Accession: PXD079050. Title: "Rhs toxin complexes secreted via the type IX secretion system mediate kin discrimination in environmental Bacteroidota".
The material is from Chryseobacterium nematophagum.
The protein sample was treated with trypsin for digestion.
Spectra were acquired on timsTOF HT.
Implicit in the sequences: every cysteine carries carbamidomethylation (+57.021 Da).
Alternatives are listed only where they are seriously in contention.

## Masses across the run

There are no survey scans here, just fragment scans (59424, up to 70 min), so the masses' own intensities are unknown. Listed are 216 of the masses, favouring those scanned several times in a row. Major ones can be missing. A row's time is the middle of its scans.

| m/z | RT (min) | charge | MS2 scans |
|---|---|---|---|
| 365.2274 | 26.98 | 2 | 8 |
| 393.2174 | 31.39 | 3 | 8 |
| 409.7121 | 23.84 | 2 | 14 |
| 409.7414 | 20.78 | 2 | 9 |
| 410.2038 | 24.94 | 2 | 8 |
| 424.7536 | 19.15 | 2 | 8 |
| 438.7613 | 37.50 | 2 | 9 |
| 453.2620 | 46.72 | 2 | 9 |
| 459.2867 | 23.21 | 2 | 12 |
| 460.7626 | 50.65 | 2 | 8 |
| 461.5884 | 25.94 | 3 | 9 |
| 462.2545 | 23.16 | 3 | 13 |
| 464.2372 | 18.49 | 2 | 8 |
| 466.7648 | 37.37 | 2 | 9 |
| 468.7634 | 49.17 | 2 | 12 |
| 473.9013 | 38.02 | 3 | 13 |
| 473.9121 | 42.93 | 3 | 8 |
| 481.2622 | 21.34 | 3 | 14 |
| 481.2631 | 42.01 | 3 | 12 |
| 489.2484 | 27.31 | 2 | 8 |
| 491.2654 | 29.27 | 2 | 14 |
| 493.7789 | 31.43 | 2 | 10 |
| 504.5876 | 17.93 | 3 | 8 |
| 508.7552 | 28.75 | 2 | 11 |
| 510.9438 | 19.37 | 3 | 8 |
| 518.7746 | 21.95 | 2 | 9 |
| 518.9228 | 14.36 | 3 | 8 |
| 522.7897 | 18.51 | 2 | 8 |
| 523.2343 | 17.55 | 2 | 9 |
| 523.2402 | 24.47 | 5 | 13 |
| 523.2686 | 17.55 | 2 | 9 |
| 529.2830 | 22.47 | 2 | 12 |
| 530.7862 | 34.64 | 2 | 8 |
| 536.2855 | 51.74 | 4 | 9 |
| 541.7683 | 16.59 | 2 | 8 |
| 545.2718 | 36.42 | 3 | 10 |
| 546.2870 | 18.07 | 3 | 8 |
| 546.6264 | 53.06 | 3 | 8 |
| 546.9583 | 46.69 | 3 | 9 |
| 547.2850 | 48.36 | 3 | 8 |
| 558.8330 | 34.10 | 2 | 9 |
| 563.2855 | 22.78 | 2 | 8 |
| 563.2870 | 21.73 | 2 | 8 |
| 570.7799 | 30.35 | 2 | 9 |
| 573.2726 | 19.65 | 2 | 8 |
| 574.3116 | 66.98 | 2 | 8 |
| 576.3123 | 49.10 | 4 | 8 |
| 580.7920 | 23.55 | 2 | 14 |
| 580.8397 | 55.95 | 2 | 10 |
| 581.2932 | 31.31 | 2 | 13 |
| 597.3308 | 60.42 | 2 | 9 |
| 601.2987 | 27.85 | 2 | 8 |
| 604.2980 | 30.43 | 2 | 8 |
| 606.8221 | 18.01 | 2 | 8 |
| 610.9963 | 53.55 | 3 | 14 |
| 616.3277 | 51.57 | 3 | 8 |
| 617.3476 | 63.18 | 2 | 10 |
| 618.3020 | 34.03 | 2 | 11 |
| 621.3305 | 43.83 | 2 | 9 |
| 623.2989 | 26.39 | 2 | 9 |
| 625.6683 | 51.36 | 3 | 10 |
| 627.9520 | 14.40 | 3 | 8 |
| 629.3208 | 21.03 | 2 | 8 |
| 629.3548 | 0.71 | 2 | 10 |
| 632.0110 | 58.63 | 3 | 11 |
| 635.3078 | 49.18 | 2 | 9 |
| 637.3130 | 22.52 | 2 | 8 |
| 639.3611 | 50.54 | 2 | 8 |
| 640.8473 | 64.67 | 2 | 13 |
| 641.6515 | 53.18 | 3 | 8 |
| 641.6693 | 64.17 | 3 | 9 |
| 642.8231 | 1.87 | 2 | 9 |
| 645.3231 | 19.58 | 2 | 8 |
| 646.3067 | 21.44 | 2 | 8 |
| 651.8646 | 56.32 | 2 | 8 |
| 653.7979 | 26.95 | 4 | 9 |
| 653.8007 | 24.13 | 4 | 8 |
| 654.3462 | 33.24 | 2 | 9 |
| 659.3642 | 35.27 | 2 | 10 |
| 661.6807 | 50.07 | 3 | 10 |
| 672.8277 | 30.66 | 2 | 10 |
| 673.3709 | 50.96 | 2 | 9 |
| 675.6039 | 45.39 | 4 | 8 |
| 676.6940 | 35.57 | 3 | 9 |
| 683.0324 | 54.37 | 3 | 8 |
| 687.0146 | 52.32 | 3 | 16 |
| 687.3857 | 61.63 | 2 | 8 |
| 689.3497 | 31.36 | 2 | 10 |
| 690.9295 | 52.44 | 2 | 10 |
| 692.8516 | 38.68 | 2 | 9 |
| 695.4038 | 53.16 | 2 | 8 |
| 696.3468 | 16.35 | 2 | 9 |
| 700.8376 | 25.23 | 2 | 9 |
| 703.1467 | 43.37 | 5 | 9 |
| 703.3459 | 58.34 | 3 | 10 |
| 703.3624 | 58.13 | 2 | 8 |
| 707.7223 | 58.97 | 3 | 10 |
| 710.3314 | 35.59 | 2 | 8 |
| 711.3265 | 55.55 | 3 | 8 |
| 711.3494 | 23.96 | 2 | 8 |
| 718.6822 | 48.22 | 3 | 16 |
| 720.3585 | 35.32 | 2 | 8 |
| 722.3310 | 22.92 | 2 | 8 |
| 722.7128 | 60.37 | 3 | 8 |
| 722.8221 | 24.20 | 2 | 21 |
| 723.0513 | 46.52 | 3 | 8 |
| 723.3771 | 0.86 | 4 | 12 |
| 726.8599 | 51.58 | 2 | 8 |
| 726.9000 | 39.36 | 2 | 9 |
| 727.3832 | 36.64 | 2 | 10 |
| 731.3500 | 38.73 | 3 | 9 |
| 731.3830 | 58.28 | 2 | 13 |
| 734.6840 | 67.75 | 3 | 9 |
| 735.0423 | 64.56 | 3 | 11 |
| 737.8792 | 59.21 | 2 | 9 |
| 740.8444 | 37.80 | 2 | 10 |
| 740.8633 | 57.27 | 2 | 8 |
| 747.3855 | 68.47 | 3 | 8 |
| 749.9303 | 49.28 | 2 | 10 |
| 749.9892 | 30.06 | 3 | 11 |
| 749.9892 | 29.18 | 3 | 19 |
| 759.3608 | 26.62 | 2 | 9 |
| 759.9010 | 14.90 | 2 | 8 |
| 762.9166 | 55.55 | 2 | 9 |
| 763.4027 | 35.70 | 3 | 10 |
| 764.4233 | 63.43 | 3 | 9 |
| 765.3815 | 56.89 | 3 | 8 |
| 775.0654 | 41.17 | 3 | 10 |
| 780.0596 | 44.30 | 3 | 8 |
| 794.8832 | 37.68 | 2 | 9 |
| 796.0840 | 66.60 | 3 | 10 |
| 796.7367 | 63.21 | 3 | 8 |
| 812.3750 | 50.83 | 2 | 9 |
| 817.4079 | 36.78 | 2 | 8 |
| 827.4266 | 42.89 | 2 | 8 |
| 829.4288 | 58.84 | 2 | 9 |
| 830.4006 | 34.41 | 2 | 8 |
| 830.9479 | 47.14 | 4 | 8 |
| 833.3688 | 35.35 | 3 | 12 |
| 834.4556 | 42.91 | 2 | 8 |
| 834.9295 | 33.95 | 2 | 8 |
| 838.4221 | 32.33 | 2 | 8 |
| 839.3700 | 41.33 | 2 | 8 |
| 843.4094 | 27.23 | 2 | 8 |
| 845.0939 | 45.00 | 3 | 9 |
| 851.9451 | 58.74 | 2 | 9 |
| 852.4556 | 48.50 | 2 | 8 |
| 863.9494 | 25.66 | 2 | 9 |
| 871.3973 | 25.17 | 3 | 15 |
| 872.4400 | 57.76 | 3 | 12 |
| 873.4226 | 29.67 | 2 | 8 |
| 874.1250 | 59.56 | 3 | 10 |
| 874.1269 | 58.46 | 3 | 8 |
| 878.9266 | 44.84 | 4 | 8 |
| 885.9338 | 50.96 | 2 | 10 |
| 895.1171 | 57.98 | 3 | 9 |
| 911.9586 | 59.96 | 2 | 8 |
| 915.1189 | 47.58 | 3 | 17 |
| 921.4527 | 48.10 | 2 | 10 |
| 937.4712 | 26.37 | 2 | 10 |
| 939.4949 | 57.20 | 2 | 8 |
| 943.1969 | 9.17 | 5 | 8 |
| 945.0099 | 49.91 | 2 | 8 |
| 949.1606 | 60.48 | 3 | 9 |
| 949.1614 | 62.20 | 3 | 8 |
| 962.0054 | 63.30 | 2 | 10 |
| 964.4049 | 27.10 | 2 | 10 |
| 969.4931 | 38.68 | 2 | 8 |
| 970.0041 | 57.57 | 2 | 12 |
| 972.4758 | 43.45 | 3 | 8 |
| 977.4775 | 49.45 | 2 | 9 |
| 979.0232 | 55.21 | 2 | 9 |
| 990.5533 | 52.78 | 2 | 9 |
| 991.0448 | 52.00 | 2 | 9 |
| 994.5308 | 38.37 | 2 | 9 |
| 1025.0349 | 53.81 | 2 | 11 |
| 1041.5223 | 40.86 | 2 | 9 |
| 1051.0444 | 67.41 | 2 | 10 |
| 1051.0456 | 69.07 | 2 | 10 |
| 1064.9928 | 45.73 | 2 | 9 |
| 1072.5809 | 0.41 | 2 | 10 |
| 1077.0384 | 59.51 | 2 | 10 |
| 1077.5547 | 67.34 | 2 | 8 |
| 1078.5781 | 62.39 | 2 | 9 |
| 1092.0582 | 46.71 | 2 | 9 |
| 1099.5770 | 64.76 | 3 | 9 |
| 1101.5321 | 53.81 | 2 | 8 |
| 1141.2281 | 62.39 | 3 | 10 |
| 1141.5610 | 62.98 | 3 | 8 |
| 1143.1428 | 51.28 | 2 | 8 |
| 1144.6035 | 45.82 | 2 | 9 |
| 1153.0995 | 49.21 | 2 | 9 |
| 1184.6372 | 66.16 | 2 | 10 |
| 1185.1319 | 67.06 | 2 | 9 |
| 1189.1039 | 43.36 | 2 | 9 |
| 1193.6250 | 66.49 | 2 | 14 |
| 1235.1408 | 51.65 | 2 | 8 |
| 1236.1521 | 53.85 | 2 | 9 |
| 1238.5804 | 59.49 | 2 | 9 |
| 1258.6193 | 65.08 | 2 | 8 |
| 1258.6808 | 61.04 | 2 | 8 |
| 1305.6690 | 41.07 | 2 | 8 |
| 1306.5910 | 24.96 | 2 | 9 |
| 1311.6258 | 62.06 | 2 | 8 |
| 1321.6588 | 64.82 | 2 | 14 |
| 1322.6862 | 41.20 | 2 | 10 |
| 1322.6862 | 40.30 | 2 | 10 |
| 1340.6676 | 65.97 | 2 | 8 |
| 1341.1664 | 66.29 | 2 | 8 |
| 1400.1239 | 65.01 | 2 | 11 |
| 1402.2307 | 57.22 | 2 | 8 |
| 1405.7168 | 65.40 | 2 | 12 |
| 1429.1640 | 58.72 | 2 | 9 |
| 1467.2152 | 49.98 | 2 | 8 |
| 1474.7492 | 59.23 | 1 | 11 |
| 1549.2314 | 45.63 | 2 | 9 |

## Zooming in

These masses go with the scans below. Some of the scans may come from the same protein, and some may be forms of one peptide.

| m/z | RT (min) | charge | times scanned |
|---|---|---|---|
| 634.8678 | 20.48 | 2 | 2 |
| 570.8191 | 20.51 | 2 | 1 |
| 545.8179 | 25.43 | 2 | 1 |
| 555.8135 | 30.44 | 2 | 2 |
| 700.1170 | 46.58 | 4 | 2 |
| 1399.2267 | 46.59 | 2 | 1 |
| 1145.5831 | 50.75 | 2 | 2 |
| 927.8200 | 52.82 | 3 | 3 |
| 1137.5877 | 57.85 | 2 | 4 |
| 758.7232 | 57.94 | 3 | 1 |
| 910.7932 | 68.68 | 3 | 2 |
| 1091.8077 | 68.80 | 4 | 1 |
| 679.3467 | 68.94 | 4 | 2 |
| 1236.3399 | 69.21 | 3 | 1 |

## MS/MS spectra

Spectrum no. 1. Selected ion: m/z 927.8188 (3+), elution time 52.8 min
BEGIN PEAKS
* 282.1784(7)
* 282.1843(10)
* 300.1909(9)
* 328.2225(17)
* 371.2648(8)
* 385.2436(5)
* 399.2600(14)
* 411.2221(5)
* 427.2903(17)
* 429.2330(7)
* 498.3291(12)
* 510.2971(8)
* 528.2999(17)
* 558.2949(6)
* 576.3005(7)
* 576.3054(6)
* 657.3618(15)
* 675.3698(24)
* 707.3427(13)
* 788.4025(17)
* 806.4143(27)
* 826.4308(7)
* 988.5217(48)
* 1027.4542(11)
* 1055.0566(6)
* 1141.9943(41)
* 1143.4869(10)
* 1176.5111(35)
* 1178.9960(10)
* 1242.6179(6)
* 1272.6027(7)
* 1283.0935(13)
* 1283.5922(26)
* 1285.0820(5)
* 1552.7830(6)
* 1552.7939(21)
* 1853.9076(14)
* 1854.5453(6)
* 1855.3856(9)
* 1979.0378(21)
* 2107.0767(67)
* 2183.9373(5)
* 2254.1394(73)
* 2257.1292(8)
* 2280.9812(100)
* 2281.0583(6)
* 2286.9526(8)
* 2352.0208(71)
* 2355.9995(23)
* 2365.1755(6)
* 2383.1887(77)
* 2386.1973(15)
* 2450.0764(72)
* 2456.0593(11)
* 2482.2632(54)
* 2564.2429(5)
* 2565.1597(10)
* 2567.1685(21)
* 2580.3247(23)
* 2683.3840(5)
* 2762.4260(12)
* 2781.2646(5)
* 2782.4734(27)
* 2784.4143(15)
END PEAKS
Explained peaks: y13 at 1552.7830, y14++ +V at 826.4308, y17++ +PNI at 988.5217, y18 +M at 2107.0767, y19 +F at 2254.1394, y20 +E at 2383.1887, y21 +V at 2482.2632, b3 +VTV at 300.1909, b4 +V at 399.2600, b5 +E at 528.2999, b6 +F at 675.3698, b7 +M at 806.4143, y20-H2O at 2365.1755, b3-H2O at 282.1784, b5-H2O at 510.2971, b6-H2O at 657.3618, b7-H2O at 788.4025, a4 at 371.2648, int(TVVE) at 429.2330
Peptide: VTVVEFMPNIVPVEDEEISKHLEK, 90%
Source protein: Dihydrolipoyl dehydrogenase (lpdA, A0A3M7LA73)

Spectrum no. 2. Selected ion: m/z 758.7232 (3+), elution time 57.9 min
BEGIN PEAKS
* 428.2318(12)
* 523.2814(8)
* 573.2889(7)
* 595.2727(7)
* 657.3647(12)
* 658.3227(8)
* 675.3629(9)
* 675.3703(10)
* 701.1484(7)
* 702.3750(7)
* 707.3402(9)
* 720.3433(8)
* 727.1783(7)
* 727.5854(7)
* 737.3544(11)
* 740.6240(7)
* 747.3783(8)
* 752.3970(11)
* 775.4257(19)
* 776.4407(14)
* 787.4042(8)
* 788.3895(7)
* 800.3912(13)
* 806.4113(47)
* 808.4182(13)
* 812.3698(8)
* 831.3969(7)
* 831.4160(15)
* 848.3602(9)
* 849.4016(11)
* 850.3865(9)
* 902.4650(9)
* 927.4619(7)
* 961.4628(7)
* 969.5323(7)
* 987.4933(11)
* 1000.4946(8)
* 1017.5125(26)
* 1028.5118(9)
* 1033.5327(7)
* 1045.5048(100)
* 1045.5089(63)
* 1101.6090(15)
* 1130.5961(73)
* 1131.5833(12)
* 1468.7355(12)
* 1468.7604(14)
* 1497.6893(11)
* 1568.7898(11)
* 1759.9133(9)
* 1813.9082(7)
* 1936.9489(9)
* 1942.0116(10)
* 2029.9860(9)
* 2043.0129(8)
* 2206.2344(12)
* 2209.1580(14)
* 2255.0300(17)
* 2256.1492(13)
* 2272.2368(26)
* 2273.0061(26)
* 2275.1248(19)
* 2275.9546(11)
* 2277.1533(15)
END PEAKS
Compared with scan 1, the neutral mass is about 507.29 Da lighter. Shared peaks include that scan's b6 and b7. Shifted by that mass: that scan's y13 to 1045.5048 (y9 here).
Explained peaks: y6 at 720.3433, y9 +PVE at 1045.5048, y13 at 1468.7604, y14++ +M at 800.3912, b6 at 675.3703, b7 +M at 806.4113, b9 +PN at 1017.5125, b10 +I at 1130.5961, y18-H2O++ at 1028.5118, b6-H2O at 657.3647, b7-H2O at 788.3895, b9-NH3 at 1000.4946
Peptide: VTVVEFMPNIVPVEDEEISK, 90%
Source protein: Dihydrolipoyl dehydrogenase (lpdA, A0A3M7LA73)

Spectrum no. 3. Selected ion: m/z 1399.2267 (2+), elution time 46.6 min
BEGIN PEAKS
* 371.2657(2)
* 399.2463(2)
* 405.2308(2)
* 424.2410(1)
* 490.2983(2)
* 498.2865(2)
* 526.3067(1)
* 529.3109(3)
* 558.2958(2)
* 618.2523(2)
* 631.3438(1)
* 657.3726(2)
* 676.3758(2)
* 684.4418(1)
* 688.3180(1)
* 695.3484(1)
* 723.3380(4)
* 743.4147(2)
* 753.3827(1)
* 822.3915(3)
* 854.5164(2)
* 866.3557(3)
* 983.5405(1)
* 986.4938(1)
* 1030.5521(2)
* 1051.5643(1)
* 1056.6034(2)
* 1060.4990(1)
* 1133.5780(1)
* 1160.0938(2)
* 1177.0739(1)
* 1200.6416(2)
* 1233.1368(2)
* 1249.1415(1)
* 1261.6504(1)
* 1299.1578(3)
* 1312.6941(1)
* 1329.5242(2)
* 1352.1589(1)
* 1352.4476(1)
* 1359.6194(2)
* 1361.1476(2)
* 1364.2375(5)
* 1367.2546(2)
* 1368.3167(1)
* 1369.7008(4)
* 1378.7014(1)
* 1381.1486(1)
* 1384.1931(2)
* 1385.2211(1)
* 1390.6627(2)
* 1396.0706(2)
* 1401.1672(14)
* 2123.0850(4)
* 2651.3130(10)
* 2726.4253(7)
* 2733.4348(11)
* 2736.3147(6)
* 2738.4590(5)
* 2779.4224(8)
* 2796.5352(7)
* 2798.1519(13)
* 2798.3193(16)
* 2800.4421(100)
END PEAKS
Explained peaks: y4 at 526.3067, y7 +ISK at 854.5164, y8 +E at 983.5405, y18 at 2123.0850, y22++ at 1299.1578, b7 at 822.3915, b22++ at 1261.6504, b23 +E at 2651.3130, b6-H2O at 657.3726
Peptide: VTVVEFM[Oxidation]PNIVPVEDEEISKHLEK, 90%
Source protein: Dihydrolipoyl dehydrogenase (lpdA, A0A3M7LA73)

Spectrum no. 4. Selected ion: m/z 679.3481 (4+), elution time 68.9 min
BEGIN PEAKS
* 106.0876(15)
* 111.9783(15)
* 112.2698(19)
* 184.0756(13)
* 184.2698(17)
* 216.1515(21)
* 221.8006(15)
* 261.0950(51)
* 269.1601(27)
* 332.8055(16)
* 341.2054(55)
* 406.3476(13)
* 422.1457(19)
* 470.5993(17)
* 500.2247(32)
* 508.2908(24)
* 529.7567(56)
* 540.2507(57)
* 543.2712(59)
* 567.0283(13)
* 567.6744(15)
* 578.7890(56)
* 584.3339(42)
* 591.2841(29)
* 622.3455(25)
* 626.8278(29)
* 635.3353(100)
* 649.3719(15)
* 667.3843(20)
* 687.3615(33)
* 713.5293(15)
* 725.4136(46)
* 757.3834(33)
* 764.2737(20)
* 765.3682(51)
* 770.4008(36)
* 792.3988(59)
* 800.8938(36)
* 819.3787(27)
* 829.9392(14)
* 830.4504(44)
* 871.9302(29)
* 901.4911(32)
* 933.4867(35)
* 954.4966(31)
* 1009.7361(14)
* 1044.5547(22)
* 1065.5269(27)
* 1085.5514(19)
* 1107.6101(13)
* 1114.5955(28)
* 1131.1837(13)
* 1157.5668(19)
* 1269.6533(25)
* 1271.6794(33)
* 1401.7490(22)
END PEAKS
Explained peaks: y2 +HI at 269.1601, y6 at 667.3843, y7 +Y at 830.4504, y8 +A at 901.4911, y11 +AAA at 1114.5955, b7 at 770.4008, b10 +VSE at 1085.5514, b10++ at 543.2712, b11++ +A at 578.7890, b12 +I at 1269.6533, b12++ at 635.3353, b14++ +ME at 765.3682, b15++ +A at 800.8938, b17++ +AA at 871.9302, y6-H2O at 649.3719, y9-H2O at 954.4966
Peptide: SIHPHPTVSEAIMEAAAAAYGEVIHI, 90%
Source protein: Dihydrolipoyl dehydrogenase (lpdA, A0A3M7LA73)

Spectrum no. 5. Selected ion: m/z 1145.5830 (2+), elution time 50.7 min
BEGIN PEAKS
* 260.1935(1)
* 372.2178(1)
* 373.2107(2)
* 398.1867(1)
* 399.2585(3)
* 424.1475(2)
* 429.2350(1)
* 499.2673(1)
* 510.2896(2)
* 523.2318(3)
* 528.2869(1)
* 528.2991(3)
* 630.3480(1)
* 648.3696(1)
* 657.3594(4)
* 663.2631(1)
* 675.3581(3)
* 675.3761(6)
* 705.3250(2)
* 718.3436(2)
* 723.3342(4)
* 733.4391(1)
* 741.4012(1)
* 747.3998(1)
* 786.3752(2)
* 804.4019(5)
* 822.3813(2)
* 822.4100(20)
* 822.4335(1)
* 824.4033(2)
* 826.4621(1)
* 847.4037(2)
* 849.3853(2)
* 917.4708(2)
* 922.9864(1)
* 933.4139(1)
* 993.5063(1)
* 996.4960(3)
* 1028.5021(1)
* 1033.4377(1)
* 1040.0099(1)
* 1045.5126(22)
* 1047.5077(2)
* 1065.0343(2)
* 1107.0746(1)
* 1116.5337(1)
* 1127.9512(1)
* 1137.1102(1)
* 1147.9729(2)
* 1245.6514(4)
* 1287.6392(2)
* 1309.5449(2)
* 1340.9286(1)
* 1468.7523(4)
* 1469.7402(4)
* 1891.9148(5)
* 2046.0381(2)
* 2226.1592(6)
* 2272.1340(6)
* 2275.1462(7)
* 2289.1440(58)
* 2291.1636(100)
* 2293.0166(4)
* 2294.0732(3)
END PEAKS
Relative to scan 2, the neutral mass is about 16.00 Da heavier. Recurring here: scan 2's b6, y9 and y13. Shifted by that mass: scan 2's b7 to 822.4100.
Explained peaks: y7 at 849.3853, y9 +PV at 1045.5126, y13 at 1468.7523, y16 +EFM[Oxidation] at 1891.9148, b4 at 399.2585, b5 +E at 528.2991, b6 +F at 675.3761, b7 +M[Oxidation] at 822.4100, b11 at 1245.6514, b5-H2O at 510.2896, b6-H2O at 657.3594, b7-H2O at 804.4019, int(TVVE) at 429.2350
Peptide: VTVVEFM[Oxidation]PNIVPVEDEEISK, 90%
Source protein: Dihydrolipoyl dehydrogenase (lpdA, A0A3M7LA73)

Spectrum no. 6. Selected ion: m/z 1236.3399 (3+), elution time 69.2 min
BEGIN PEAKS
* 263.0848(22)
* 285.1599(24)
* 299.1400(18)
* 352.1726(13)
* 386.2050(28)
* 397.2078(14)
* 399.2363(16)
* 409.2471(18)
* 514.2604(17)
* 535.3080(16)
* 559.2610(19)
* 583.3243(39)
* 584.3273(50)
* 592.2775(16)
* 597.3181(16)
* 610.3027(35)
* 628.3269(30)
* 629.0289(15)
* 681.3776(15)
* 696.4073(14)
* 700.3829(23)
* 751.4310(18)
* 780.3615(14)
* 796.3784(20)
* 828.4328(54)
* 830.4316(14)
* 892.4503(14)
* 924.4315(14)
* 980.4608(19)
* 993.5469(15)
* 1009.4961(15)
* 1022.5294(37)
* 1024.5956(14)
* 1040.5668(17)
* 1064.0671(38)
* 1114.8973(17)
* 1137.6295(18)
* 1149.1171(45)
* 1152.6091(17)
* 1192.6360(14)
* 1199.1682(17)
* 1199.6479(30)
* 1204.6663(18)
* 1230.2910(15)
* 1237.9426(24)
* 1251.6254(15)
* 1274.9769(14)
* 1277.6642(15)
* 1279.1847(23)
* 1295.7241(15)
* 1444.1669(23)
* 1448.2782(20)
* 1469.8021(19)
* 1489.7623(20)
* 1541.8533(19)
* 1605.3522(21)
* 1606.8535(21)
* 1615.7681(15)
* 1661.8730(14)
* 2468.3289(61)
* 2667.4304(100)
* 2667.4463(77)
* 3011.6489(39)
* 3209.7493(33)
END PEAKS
Explained peaks: y20++ at 1064.0671, y22++ +GI at 1149.1171, y25++ +SAV at 1277.6642, y26 +L at 2667.4304, b3 +GNI at 285.1599, b4 +T at 386.2050, b6 +LE at 628.3269, b10 at 1040.5668, b8-H2O at 796.3784
Peptide: GNITLEADILLSAVGIAANIENIGLEEVGIQTDKGR, 60%
Source protein: Dihydrolipoyl dehydrogenase (lpdA, A0A3M7LA73), if the peptide is right

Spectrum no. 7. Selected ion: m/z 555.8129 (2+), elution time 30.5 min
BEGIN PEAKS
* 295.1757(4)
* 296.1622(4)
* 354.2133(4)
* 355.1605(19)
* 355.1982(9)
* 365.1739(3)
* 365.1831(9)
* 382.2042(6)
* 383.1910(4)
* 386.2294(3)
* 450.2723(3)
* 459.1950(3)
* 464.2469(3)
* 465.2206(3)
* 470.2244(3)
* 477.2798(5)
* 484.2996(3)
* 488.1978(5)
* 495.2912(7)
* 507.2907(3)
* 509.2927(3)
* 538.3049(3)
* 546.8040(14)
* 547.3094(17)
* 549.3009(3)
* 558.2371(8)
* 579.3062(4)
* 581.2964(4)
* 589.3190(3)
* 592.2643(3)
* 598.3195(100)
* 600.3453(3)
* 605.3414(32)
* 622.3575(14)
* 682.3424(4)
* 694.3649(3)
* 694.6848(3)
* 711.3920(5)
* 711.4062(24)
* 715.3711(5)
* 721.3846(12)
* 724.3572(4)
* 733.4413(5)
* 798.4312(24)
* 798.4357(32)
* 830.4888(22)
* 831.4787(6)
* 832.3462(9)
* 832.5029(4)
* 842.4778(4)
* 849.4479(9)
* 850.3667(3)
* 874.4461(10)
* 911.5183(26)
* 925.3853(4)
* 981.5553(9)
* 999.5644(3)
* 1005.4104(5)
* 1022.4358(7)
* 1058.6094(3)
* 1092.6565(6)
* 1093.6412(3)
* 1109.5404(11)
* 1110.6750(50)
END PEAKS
Explained peaks: y5 at 598.3195, y6 +L at 711.4062, y7 +S at 798.4357, y8 +L at 911.5183, y3-H2O at 354.2133, y3-NH3 at 355.1982, y5-NH3 at 581.2964, y6-NH3 at 694.3649, b3-H2O at 295.1757, b3-NH3 at 296.1622, b4-H2O at 382.2042, b4-NH3 at 383.1910, b5-H2O at 495.2912, b7-H2O at 721.3846, b8-H2O at 849.4479, precursor-H2O++ at 546.8040, int(PEQ) at 355.1605, precursor-H2O++ 13C at 547.3094
Peptide: QALSLPEQPK, 90%
Source protein: Dihydrolipoyl dehydrogenase (lpdA, A0A3M7LA73)

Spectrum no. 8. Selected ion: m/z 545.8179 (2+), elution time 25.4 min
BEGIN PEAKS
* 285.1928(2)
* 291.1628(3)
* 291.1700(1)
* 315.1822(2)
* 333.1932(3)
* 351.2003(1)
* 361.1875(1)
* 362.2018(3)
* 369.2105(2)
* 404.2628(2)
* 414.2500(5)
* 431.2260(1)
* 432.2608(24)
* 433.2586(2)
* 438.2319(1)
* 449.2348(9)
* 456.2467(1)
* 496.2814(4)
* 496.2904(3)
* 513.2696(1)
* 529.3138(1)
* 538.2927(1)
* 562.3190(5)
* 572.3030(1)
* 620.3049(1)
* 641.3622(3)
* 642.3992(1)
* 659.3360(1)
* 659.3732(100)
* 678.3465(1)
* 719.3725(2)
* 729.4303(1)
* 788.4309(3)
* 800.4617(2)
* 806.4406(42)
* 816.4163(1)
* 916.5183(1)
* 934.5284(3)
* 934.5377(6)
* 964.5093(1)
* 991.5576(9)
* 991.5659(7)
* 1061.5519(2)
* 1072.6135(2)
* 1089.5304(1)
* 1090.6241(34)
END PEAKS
Explained peaks: y3 +SGK at 291.1628, y4 +A at 362.2018, y5 +S at 449.2348, y6 +L at 562.3190, y7 +P at 659.3732, y8 +F at 806.4406, y9 +K at 934.5377, y10 +G at 991.5576, y10++ at 496.2814, b3 +VGK at 285.1928, b4 +F at 432.2608, b5 +P at 529.3138, b6 +L at 642.3992, b7 +S at 729.4303, b8 +A at 800.4617, y5-H2O at 431.2260, y7-H2O at 641.3622, y8-H2O at 788.4309, y9-H2O at 916.5183, b4-H2O at 414.2500, a4 at 404.2628, precursor at 1090.6241, int(GKF) at 333.1932, int(PLSA) at 369.2105, int(PLSAS) at 456.2467, int(PLSASG) at 513.2696
Peptide: VGKFPLSASGK, 99%
Source protein: Dihydrolipoyl dehydrogenase (lpdA, A0A3M7LA73)

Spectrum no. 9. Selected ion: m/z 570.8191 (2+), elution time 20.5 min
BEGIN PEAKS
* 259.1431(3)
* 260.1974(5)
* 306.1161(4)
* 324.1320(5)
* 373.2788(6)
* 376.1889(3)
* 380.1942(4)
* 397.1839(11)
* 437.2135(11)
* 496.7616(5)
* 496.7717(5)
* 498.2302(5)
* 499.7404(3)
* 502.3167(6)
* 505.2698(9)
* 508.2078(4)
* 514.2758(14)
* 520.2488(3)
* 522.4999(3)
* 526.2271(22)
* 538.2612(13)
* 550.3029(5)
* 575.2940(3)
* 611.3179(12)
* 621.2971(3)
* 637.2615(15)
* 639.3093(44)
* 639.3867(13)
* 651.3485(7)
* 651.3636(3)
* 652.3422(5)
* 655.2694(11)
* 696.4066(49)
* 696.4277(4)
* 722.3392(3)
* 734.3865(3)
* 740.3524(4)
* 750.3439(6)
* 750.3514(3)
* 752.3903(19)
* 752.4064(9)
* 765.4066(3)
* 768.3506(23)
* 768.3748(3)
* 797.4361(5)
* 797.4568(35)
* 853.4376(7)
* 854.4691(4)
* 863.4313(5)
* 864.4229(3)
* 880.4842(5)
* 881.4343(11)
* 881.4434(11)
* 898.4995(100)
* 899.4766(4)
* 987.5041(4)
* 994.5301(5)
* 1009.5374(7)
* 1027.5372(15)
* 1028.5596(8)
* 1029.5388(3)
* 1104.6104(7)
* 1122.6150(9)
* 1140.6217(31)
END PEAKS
Explained peaks: y2 +IK at 260.1974, y3 +I at 373.2788, y4 +E at 502.3167, y5 +H at 639.3867, y6 +G at 696.4066, y7 +T at 797.4568, y8 +T at 898.4995, y9 +E at 1027.5372, y9++ at 514.2758, b6 at 639.3093, b7 +E at 768.3506, b8 +I at 881.4343, b9 +I at 994.5301, y8-H2O at 880.4842, y9-H2O at 1009.5374, y9-H2O++ at 505.2698, b6-H2O at 621.2971, b7-H2O at 750.3439, b8-H2O at 863.4313, a6 at 611.3179, a7 at 740.3524, a8 at 853.4376, precursor at 1140.6217, int(GHE) at 324.1320, int(HEI) at 380.1942, int(TTGH) at 397.1839, int(GHEI) at 437.2135
Peptide: LETTGHEIIK, 99%
Source protein: Dihydrolipoyl dehydrogenase (lpdA, A0A3M7LA73)

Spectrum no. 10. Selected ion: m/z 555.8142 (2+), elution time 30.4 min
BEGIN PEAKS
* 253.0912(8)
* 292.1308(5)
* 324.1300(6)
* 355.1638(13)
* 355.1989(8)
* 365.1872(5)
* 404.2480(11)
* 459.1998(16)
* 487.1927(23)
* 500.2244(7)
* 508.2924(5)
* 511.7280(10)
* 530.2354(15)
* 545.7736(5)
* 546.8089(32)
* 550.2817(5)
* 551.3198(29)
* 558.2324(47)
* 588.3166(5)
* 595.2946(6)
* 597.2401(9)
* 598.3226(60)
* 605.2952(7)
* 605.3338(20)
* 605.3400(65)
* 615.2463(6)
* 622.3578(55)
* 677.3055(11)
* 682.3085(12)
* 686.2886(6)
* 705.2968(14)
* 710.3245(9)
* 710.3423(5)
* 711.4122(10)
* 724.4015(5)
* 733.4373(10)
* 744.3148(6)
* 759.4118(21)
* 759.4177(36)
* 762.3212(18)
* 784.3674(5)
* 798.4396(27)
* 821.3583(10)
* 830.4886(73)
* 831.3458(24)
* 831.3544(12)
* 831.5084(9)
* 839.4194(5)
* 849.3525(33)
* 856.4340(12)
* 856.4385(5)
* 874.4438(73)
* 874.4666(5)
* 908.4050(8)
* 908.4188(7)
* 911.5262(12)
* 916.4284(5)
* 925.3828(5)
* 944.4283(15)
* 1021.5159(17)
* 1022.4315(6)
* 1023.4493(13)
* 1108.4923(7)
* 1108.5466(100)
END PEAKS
The same precursor as scan 7 and at about the same time. The peaks in common include scan 7's y5, y6, y7 and y8.
Explained peaks: y5 at 598.3226, y6 +L at 711.4122, y7 +S at 798.4396, y8 +L at 911.5262, y3-NH3 at 355.1989, precursor-H2O++ at 546.8089
Peptide: QALSLPEQPK, 90%
Source protein: Dihydrolipoyl dehydrogenase (lpdA, A0A3M7LA73)
Another precursor seems to contribute: SFDHAFGSLK/2 at m/z 554.78, with y4 at 404.2480, b4 at 487.1927, y5 at 551.3198, b5 at 558.2324, y6 at 622.3578, b6 at 705.2968, y7 at 759.4177, b7 at 762.3212, b8 at 849.3525, y8 at 874.4438, y9 at 1021.5159

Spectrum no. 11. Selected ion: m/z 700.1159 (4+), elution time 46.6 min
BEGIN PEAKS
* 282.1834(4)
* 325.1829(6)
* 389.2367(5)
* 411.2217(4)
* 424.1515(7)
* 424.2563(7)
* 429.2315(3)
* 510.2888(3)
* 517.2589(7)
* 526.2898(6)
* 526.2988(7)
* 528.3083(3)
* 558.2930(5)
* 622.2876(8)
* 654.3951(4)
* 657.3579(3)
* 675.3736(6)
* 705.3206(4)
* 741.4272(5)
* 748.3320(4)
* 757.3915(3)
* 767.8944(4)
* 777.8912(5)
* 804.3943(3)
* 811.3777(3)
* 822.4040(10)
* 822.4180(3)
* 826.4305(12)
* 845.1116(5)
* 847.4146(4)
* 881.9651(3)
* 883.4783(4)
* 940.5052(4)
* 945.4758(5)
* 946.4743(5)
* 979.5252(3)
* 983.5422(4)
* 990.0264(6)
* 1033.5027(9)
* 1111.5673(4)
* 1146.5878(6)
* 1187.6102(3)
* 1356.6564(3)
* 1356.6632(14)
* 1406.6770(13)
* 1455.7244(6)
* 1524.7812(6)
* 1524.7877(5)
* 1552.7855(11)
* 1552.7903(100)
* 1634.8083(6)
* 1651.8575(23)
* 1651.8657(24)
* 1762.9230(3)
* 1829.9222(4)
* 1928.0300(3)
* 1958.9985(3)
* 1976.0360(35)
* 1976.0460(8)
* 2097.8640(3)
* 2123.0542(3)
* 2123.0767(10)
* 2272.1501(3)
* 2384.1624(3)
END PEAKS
The same neutral mass as scan 3, at another charge and at about the same time. Shared peaks include scan 3's b7, y4, y8 and y18.
Explained peaks: y3 +LEK at 389.2367, y4 +H at 526.2988, y5 +K at 654.3951, y6 +S at 741.4272, y8 +EI at 983.5422, y11 +EDE at 1356.6632, y12 +V at 1455.7244, y13 +P at 1552.7855, y14 +V at 1651.8575, y14++ at 826.4305, y17 +PNI at 1976.0360, y18 +M[Oxidation] at 2123.0767, y19+++ +F at 757.3915, b5 at 528.3083, b6 +F at 675.3736, b7 +M[Oxidation] at 822.4040, b9 +PN at 1033.5027, b10 +I at 1146.5878, b20 at 2272.1501, y13-H2O++ at 767.8944, y17-NH3 at 1958.9985, y17-H2O++ at 979.5252, b3-H2O at 282.1834, b5-H2O at 510.2888, b6-H2O at 657.3579, b7-H2O at 804.3943, int(EFM[Oxidation]) at 424.1515, int(PNIV) at 424.2563, int(TVVE) at 429.2315
Peptide: VTVVEFM[Oxidation]PNIVPVEDEEISKHLEK, 98%
Source protein: Dihydrolipoyl dehydrogenase (lpdA, A0A3M7LA73)

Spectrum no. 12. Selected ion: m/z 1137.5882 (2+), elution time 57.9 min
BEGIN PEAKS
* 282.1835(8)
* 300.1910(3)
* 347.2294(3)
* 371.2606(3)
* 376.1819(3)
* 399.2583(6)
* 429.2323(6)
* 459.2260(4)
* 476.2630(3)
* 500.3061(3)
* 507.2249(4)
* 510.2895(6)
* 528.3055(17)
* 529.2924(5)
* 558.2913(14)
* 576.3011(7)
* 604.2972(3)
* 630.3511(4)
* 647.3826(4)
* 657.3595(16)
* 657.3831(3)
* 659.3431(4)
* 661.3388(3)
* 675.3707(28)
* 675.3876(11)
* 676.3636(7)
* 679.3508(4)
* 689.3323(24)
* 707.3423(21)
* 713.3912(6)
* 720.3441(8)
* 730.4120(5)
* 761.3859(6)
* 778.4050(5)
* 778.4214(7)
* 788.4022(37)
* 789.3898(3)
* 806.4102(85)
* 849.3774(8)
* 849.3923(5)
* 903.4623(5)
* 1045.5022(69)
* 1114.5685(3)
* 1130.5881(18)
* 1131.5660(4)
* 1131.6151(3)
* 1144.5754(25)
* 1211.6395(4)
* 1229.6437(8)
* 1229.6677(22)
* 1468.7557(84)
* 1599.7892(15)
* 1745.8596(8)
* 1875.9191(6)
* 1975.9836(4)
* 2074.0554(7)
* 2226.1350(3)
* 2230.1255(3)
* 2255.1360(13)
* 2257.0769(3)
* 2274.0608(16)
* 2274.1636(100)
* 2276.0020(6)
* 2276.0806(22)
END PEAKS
The same neutral mass as scan 2, in a different charge state and at about the same time. Recurring here: that scan's b6, b7, b10, y6, y9 and y13.
Explained peaks: y3 +ISK at 347.2294, y4 +E at 476.2630, y6 +DE at 720.3441, y7 +E at 849.3774, y9 +PV at 1045.5022, y10 +V at 1144.5754, y13 +PNI at 1468.7557, y14 +M at 1599.7892, y16 +EF at 1875.9191, y18 +VV at 2074.0554, b3 +VTV at 300.1910, b4 +V at 399.2583, b5 +E at 528.3055, b6 +F at 675.3707, b7 +M at 806.4102, b8 +P at 903.4623, b10 +NI at 1130.5881, b11 +V at 1229.6677, b3-H2O at 282.1835, b5-H2O at 510.2895, b6-H2O at 657.3595, b7-H2O at 788.4022, b11-H2O at 1211.6395, a5 at 500.3061, a7 at 778.4214, precursor at 2274.1636, int(TVVE) at 429.2323, int(VEFM) at 507.2249
Peptide: VTVVEFMPNIVPVEDEEISK, 99%
Source protein: Dihydrolipoyl dehydrogenase (lpdA, A0A3M7LA73)

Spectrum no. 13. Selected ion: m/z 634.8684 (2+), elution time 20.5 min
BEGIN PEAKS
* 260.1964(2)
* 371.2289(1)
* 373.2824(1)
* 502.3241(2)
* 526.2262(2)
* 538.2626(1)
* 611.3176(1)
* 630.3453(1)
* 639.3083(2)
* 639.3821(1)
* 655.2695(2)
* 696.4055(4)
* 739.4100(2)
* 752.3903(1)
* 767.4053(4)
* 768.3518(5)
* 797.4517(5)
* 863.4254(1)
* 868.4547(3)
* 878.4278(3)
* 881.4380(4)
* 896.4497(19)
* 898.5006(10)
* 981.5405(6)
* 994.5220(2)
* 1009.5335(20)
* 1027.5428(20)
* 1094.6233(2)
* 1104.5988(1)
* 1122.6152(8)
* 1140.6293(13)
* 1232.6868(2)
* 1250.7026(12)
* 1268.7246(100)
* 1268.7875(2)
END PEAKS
Compared with scan 9, the neutral mass is about 128.10 Da heavier. Recurring here: that scan's y2, y3, y4, y5, y6, y7, y8 and y9. Moved by the same mass: scan 9's b6 to 767.4053 (b7 here), b7 to 896.4497 (b8 here), b8 to 1009.5335 (b9 here), b9 to 1122.6152 (b10 here).
Explained peaks: y2 +IK at 260.1964, y3 +I at 373.2824, y4 +E at 502.3241, y5 +H at 639.3821, y6 +G at 696.4055, y7 +T at 797.4517, y8 +T at 898.5006, y9 +E at 1027.5428, y10 +L at 1140.6293, b3 +KLE at 371.2289, b6 +TTG at 630.3453, b7 +H at 767.4053, b8 +E at 896.4497, b9 +I at 1009.5335, b10 +I at 1122.6152, b10-H2O at 1104.5988, a7 at 739.4100, a8 at 868.4547, a9 at 981.5405, a10 at 1094.6233, precursor at 1268.7246
Peptide: KLETTGHEIIK, 99%
Source protein: Dihydrolipoyl dehydrogenase (lpdA, A0A3M7LA73)

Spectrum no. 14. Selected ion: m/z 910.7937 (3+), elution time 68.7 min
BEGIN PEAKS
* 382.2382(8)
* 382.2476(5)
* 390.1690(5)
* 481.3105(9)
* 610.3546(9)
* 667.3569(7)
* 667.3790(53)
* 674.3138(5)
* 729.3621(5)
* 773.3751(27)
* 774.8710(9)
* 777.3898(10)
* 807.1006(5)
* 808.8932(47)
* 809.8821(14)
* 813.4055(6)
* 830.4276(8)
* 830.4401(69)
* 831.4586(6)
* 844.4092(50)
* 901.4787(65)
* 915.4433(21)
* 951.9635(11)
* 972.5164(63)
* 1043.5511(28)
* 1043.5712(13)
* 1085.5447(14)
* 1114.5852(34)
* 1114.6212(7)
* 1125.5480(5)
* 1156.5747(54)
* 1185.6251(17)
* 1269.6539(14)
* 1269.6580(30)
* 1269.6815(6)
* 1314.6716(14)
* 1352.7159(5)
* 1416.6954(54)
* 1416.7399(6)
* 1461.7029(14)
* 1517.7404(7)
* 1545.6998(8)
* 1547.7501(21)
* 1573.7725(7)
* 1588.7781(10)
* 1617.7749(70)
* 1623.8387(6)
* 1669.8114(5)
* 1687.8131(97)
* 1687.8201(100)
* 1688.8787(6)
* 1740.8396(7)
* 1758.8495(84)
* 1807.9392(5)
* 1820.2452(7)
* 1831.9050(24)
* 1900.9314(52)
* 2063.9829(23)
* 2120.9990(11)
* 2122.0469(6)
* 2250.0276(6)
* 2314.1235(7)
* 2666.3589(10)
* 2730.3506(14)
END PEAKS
Compared with scan 4, this peptide measures about 16.00 Da heavier. Recurring here: that scan's b10, b12, y6, y7, y8 and y11. Moved by the same mass, divided by the ion's charge: scan 4's b14++ to 773.3751, b15++ to 808.8932.
Explained peaks: y3 +IHI at 382.2476, y4 +V at 481.3105, y5 +E at 610.3546, y6 +G at 667.3790, y7 +Y at 830.4401, y8 +A at 901.4787, y9 +A at 972.5164, y10 +A at 1043.5511, y11 +A at 1114.5852, y12 +A at 1185.6251, y13 +E at 1314.6716, y14 +M[Oxidation] at 1461.7029, b10 at 1085.5447, b11 +A at 1156.5747, b12 +I at 1269.6580, b13 +M[Oxidation] at 1416.6954, b14++ +E at 773.3751, b15++ +A at 808.8932, b16 +A at 1687.8131, b16++ at 844.4092, b17 +A at 1758.8495, b18++ +A at 915.4433, b19 +A at 1900.9314, b20 +Y at 2063.9829, b21 +G at 2120.9990, b22 +E at 2250.0276, b16-H2O at 1669.8114, b17-H2O at 1740.8396, precursor at 2730.3506, int(IM[Oxidation]E) at 390.1690
Peptide: SIHPHPTVSEAIM[Oxidation]EAAAAAYGEVIHI, 99%
Source protein: Dihydrolipoyl dehydrogenase (lpdA, A0A3M7LA73)

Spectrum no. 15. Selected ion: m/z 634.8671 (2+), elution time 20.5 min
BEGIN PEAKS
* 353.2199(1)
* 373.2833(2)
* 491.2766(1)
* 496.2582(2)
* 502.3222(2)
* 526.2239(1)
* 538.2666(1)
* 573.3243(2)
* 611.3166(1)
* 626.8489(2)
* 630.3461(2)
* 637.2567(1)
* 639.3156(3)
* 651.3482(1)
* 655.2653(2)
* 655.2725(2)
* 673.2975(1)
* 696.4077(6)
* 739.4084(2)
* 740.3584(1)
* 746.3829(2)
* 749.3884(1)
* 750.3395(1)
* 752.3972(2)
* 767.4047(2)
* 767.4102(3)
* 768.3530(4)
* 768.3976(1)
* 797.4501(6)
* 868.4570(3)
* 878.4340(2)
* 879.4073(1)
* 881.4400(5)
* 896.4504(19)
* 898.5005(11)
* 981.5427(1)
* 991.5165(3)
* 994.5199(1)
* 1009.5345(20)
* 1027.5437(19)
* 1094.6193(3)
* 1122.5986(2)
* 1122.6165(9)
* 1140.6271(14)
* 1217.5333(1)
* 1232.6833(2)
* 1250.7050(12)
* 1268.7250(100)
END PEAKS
Same precursor as scan 13 and at about the same time. The peaks in common include scan 13's b10, y3, y4, y6, y7, y8, y9 and y10.
Explained peaks: y3 +IIK at 373.2833, y4 +E at 502.3222, y6 +GH at 696.4077, y7 +T at 797.4501, y8 +T at 898.5005, y9 +E at 1027.5437, y10 +L at 1140.6271, b5 at 573.3243, b6 +G at 630.3461, b7 +H at 767.4047, b8 +E at 896.4504, b9 +I at 1009.5345, b10 +I at 1122.6165, b3-H2O at 353.2199, b7-H2O at 749.3884, b8-H2O at 878.4340, b9-H2O at 991.5165, a7 at 739.4084, a8 at 868.4570, a9 at 981.5427, a10 at 1094.6193, precursor at 1268.7250
Peptide: KLETTGHEIIK, 99%
Source protein: Dihydrolipoyl dehydrogenase (lpdA, A0A3M7LA73)

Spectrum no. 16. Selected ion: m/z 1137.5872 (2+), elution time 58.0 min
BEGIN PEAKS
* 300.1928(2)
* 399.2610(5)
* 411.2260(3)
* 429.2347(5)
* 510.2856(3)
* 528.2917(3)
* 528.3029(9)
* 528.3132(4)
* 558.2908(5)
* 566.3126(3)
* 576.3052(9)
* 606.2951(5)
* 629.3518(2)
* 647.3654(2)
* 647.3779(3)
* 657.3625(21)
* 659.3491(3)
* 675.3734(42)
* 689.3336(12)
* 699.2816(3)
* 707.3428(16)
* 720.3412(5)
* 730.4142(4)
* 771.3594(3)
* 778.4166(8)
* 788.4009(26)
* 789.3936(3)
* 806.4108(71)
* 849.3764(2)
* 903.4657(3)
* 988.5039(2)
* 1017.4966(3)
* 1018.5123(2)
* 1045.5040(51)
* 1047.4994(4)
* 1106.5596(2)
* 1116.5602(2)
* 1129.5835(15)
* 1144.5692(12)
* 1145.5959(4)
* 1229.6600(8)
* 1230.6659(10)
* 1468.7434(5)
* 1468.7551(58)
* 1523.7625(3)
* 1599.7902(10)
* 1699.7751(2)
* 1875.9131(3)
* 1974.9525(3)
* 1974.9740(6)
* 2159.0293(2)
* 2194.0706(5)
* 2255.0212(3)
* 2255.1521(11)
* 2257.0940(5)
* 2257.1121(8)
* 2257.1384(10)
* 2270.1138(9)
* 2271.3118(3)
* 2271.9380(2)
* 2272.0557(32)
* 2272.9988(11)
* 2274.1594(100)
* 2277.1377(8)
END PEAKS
Same precursor as scan 12 and at about the same time. The peaks in common include scan 12's b11, y6, y7, y9, y10, y13, y14 and y16.
Explained peaks: y6 at 720.3412, y7 +E at 849.3764, y9 +PV at 1045.5040, y10 +V at 1144.5692, y13 +PNI at 1468.7551, y14 +M at 1599.7902, y16 +EF at 1875.9131, y17 +V at 1974.9740, b3 +VTV at 300.1928, b4 +V at 399.2610, b5 +E at 528.3029, b6 +F at 675.3734, b7 +M at 806.4108, b8 +P at 903.4657, b9 +N at 1017.4966, b11 +IV at 1229.6600, b6-H2O at 657.3625, b7-H2O at 788.4009, a6 at 647.3779, a7 at 778.4166, precursor at 2274.1594, int(TVVE) at 429.2347, int(PVEDEE) at 699.2816, b11 13C at 1230.6659
Peptide: VTVVEFMPNIVPVEDEEISK, 99%
Source protein: Dihydrolipoyl dehydrogenase (lpdA, A0A3M7LA73)

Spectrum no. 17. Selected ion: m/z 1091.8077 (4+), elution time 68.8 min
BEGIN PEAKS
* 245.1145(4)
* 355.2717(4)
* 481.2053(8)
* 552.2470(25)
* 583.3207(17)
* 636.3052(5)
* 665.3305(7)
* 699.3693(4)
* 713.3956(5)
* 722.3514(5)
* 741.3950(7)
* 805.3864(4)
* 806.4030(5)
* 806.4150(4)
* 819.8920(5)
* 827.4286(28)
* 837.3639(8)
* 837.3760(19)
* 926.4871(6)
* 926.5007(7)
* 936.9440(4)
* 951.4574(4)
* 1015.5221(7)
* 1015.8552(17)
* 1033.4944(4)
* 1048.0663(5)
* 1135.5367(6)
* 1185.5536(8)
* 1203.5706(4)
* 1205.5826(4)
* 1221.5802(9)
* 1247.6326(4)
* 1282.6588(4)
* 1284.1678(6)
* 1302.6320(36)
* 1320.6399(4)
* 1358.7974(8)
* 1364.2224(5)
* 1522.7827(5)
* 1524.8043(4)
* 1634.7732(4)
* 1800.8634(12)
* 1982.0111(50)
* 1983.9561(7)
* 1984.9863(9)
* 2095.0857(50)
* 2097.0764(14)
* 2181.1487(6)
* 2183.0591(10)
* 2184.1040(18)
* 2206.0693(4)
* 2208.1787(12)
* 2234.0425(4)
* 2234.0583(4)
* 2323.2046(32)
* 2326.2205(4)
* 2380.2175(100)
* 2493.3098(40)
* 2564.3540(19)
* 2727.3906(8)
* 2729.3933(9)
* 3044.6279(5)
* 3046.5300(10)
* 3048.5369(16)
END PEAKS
Explained peaks: y5 at 636.3052, y7 +GI at 806.4030, y19 at 1982.0111, y20 +I at 2095.0857, y20++ at 1048.0663, y21 +I at 2208.1787, y22 +D at 2323.2046, y23 +G at 2380.2175, y24 +I at 2493.3098, y25 +A at 2564.3540, y25++ at 1282.6588, y26 +Y at 2727.3906, y26++ at 1364.2224, y29++ +PGY at 1522.7827, y29+++ at 1015.5221, b6 at 741.3950, b8 +YE at 1033.4944, b10 +TS at 1221.5802, b11 +V at 1320.6399, b15 at 1800.8634, b17 +AI at 1984.9863, b10-H2O at 1203.5706, b11-H2O at 1302.6320, a6 at 713.3956, int(PGYYA) at 552.2470, int(PGYYAI) at 665.3305, y29+++ 13C at 1015.8552
Peptide: VLVNEWYETSVPGYYAIGDIIPTQALAHVASAEGITCVEK, 90%
Source protein: Dihydrolipoyl dehydrogenase (lpdA, A0A3M7LA73)

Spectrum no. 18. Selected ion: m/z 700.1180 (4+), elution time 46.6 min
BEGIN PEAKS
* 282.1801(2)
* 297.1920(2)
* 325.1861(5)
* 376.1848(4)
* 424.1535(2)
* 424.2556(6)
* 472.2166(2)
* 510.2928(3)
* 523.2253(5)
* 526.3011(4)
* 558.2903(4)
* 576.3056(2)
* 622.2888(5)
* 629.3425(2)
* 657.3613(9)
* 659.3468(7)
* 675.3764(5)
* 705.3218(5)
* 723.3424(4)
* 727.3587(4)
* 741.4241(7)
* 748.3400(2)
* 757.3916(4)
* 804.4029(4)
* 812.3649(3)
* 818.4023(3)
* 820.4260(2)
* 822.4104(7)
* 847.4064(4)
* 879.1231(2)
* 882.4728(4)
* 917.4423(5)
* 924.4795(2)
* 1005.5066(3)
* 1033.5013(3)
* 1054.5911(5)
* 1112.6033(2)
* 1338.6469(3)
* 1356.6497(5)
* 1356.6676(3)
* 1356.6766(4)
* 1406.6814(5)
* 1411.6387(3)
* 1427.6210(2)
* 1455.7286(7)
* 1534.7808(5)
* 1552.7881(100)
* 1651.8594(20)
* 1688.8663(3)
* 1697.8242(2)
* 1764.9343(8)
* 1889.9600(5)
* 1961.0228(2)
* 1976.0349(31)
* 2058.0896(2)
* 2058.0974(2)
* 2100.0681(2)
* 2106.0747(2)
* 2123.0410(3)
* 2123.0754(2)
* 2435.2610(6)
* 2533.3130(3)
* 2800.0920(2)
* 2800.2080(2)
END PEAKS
Same neutral mass as scan 3, in a different charge state and at about the same time. The peaks in common include scan 3's b7, y4 and y18.
Explained peaks: y4 at 526.3011, y6 +SK at 741.4241, y9 +EEI at 1112.6033, y11 +ED at 1356.6676, y12 +V at 1455.7286, y13 +P at 1552.7881, y14 +V at 1651.8594, y15 +I at 1764.9343, y17 +PN at 1976.0349, y17+++ at 659.3468, y18 +M[Oxidation] at 2123.0754, y19+++ +F at 757.3916, b6 at 675.3764, b7 +M[Oxidation] at 822.4104, b9 +PN at 1033.5013, y11-H2O at 1338.6469, y13-H2O at 1534.7808, y18-NH3 at 2106.0747, y22-CH4SO at 2533.3130, b3-H2O at 282.1801, b5-H2O at 510.2928, b6-H2O at 657.3613, b7-H2O at 804.4029, a9 at 1005.5066, int(PNI) at 325.1861, int(VEF) at 376.1848, int(EFM[Oxidation]) at 424.1535, int(PNIV) at 424.2556, int(VEFM[Oxidation]) at 523.2253
Peptide: VTVVEFM[Oxidation]PNIVPVEDEEISKHLEK, 90%
Source protein: Dihydrolipoyl dehydrogenase (lpdA, A0A3M7LA73)

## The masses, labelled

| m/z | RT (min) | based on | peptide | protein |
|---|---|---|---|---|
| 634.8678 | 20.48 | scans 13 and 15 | KLETTGHEIIK | lpdA |
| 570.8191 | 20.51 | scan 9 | LETTGHEIIK | lpdA |
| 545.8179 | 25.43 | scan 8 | VGKFPLSASGK | lpdA |
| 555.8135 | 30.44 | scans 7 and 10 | QALSLPEQPK | lpdA |
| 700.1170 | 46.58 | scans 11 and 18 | VTVVEFM[Oxidation]PNIVPVEDEEISKHLEK | lpdA |
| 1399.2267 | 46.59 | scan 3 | VTVVEFM[Oxidation]PNIVPVEDEEISKHLEK | lpdA |
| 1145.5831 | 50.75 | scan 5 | VTVVEFM[Oxidation]PNIVPVEDEEISK | lpdA |
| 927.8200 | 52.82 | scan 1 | VTVVEFMPNIVPVEDEEISKHLEK | lpdA |
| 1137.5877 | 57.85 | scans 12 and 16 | VTVVEFMPNIVPVEDEEISK | lpdA |
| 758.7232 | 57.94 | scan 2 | VTVVEFMPNIVPVEDEEISK | lpdA |
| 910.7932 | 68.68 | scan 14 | SIHPHPTVSEAIM[Oxidation]EAAAAAYGEVIHI | lpdA |
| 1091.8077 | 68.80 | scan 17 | VLVNEWYETSVPGYYAIGDIIPTQALAHVASAEGITCVEK | lpdA |
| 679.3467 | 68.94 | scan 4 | SIHPHPTVSEAIMEAAAAAYGEVIHI | lpdA |
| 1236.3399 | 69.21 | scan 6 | GNITLEADILLSAVGIAANIENIGLEEVGIQTDKGR (uncertain) | lpdA, if the peptide is right |

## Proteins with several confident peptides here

- Scans 1, 2, 3, 4, 5, 7, 8, 9, 10, 11, 12, 13, 14, 15, 16, 17 and 18: 8 peptides of Dihydrolipoyl dehydrogenase (lpdA, A0A3M7LA73). These scans cover residues 163-172, 197-220, 290-329, 372-382 and 426-462 of its 462 residues. Scan 6 may belong here too.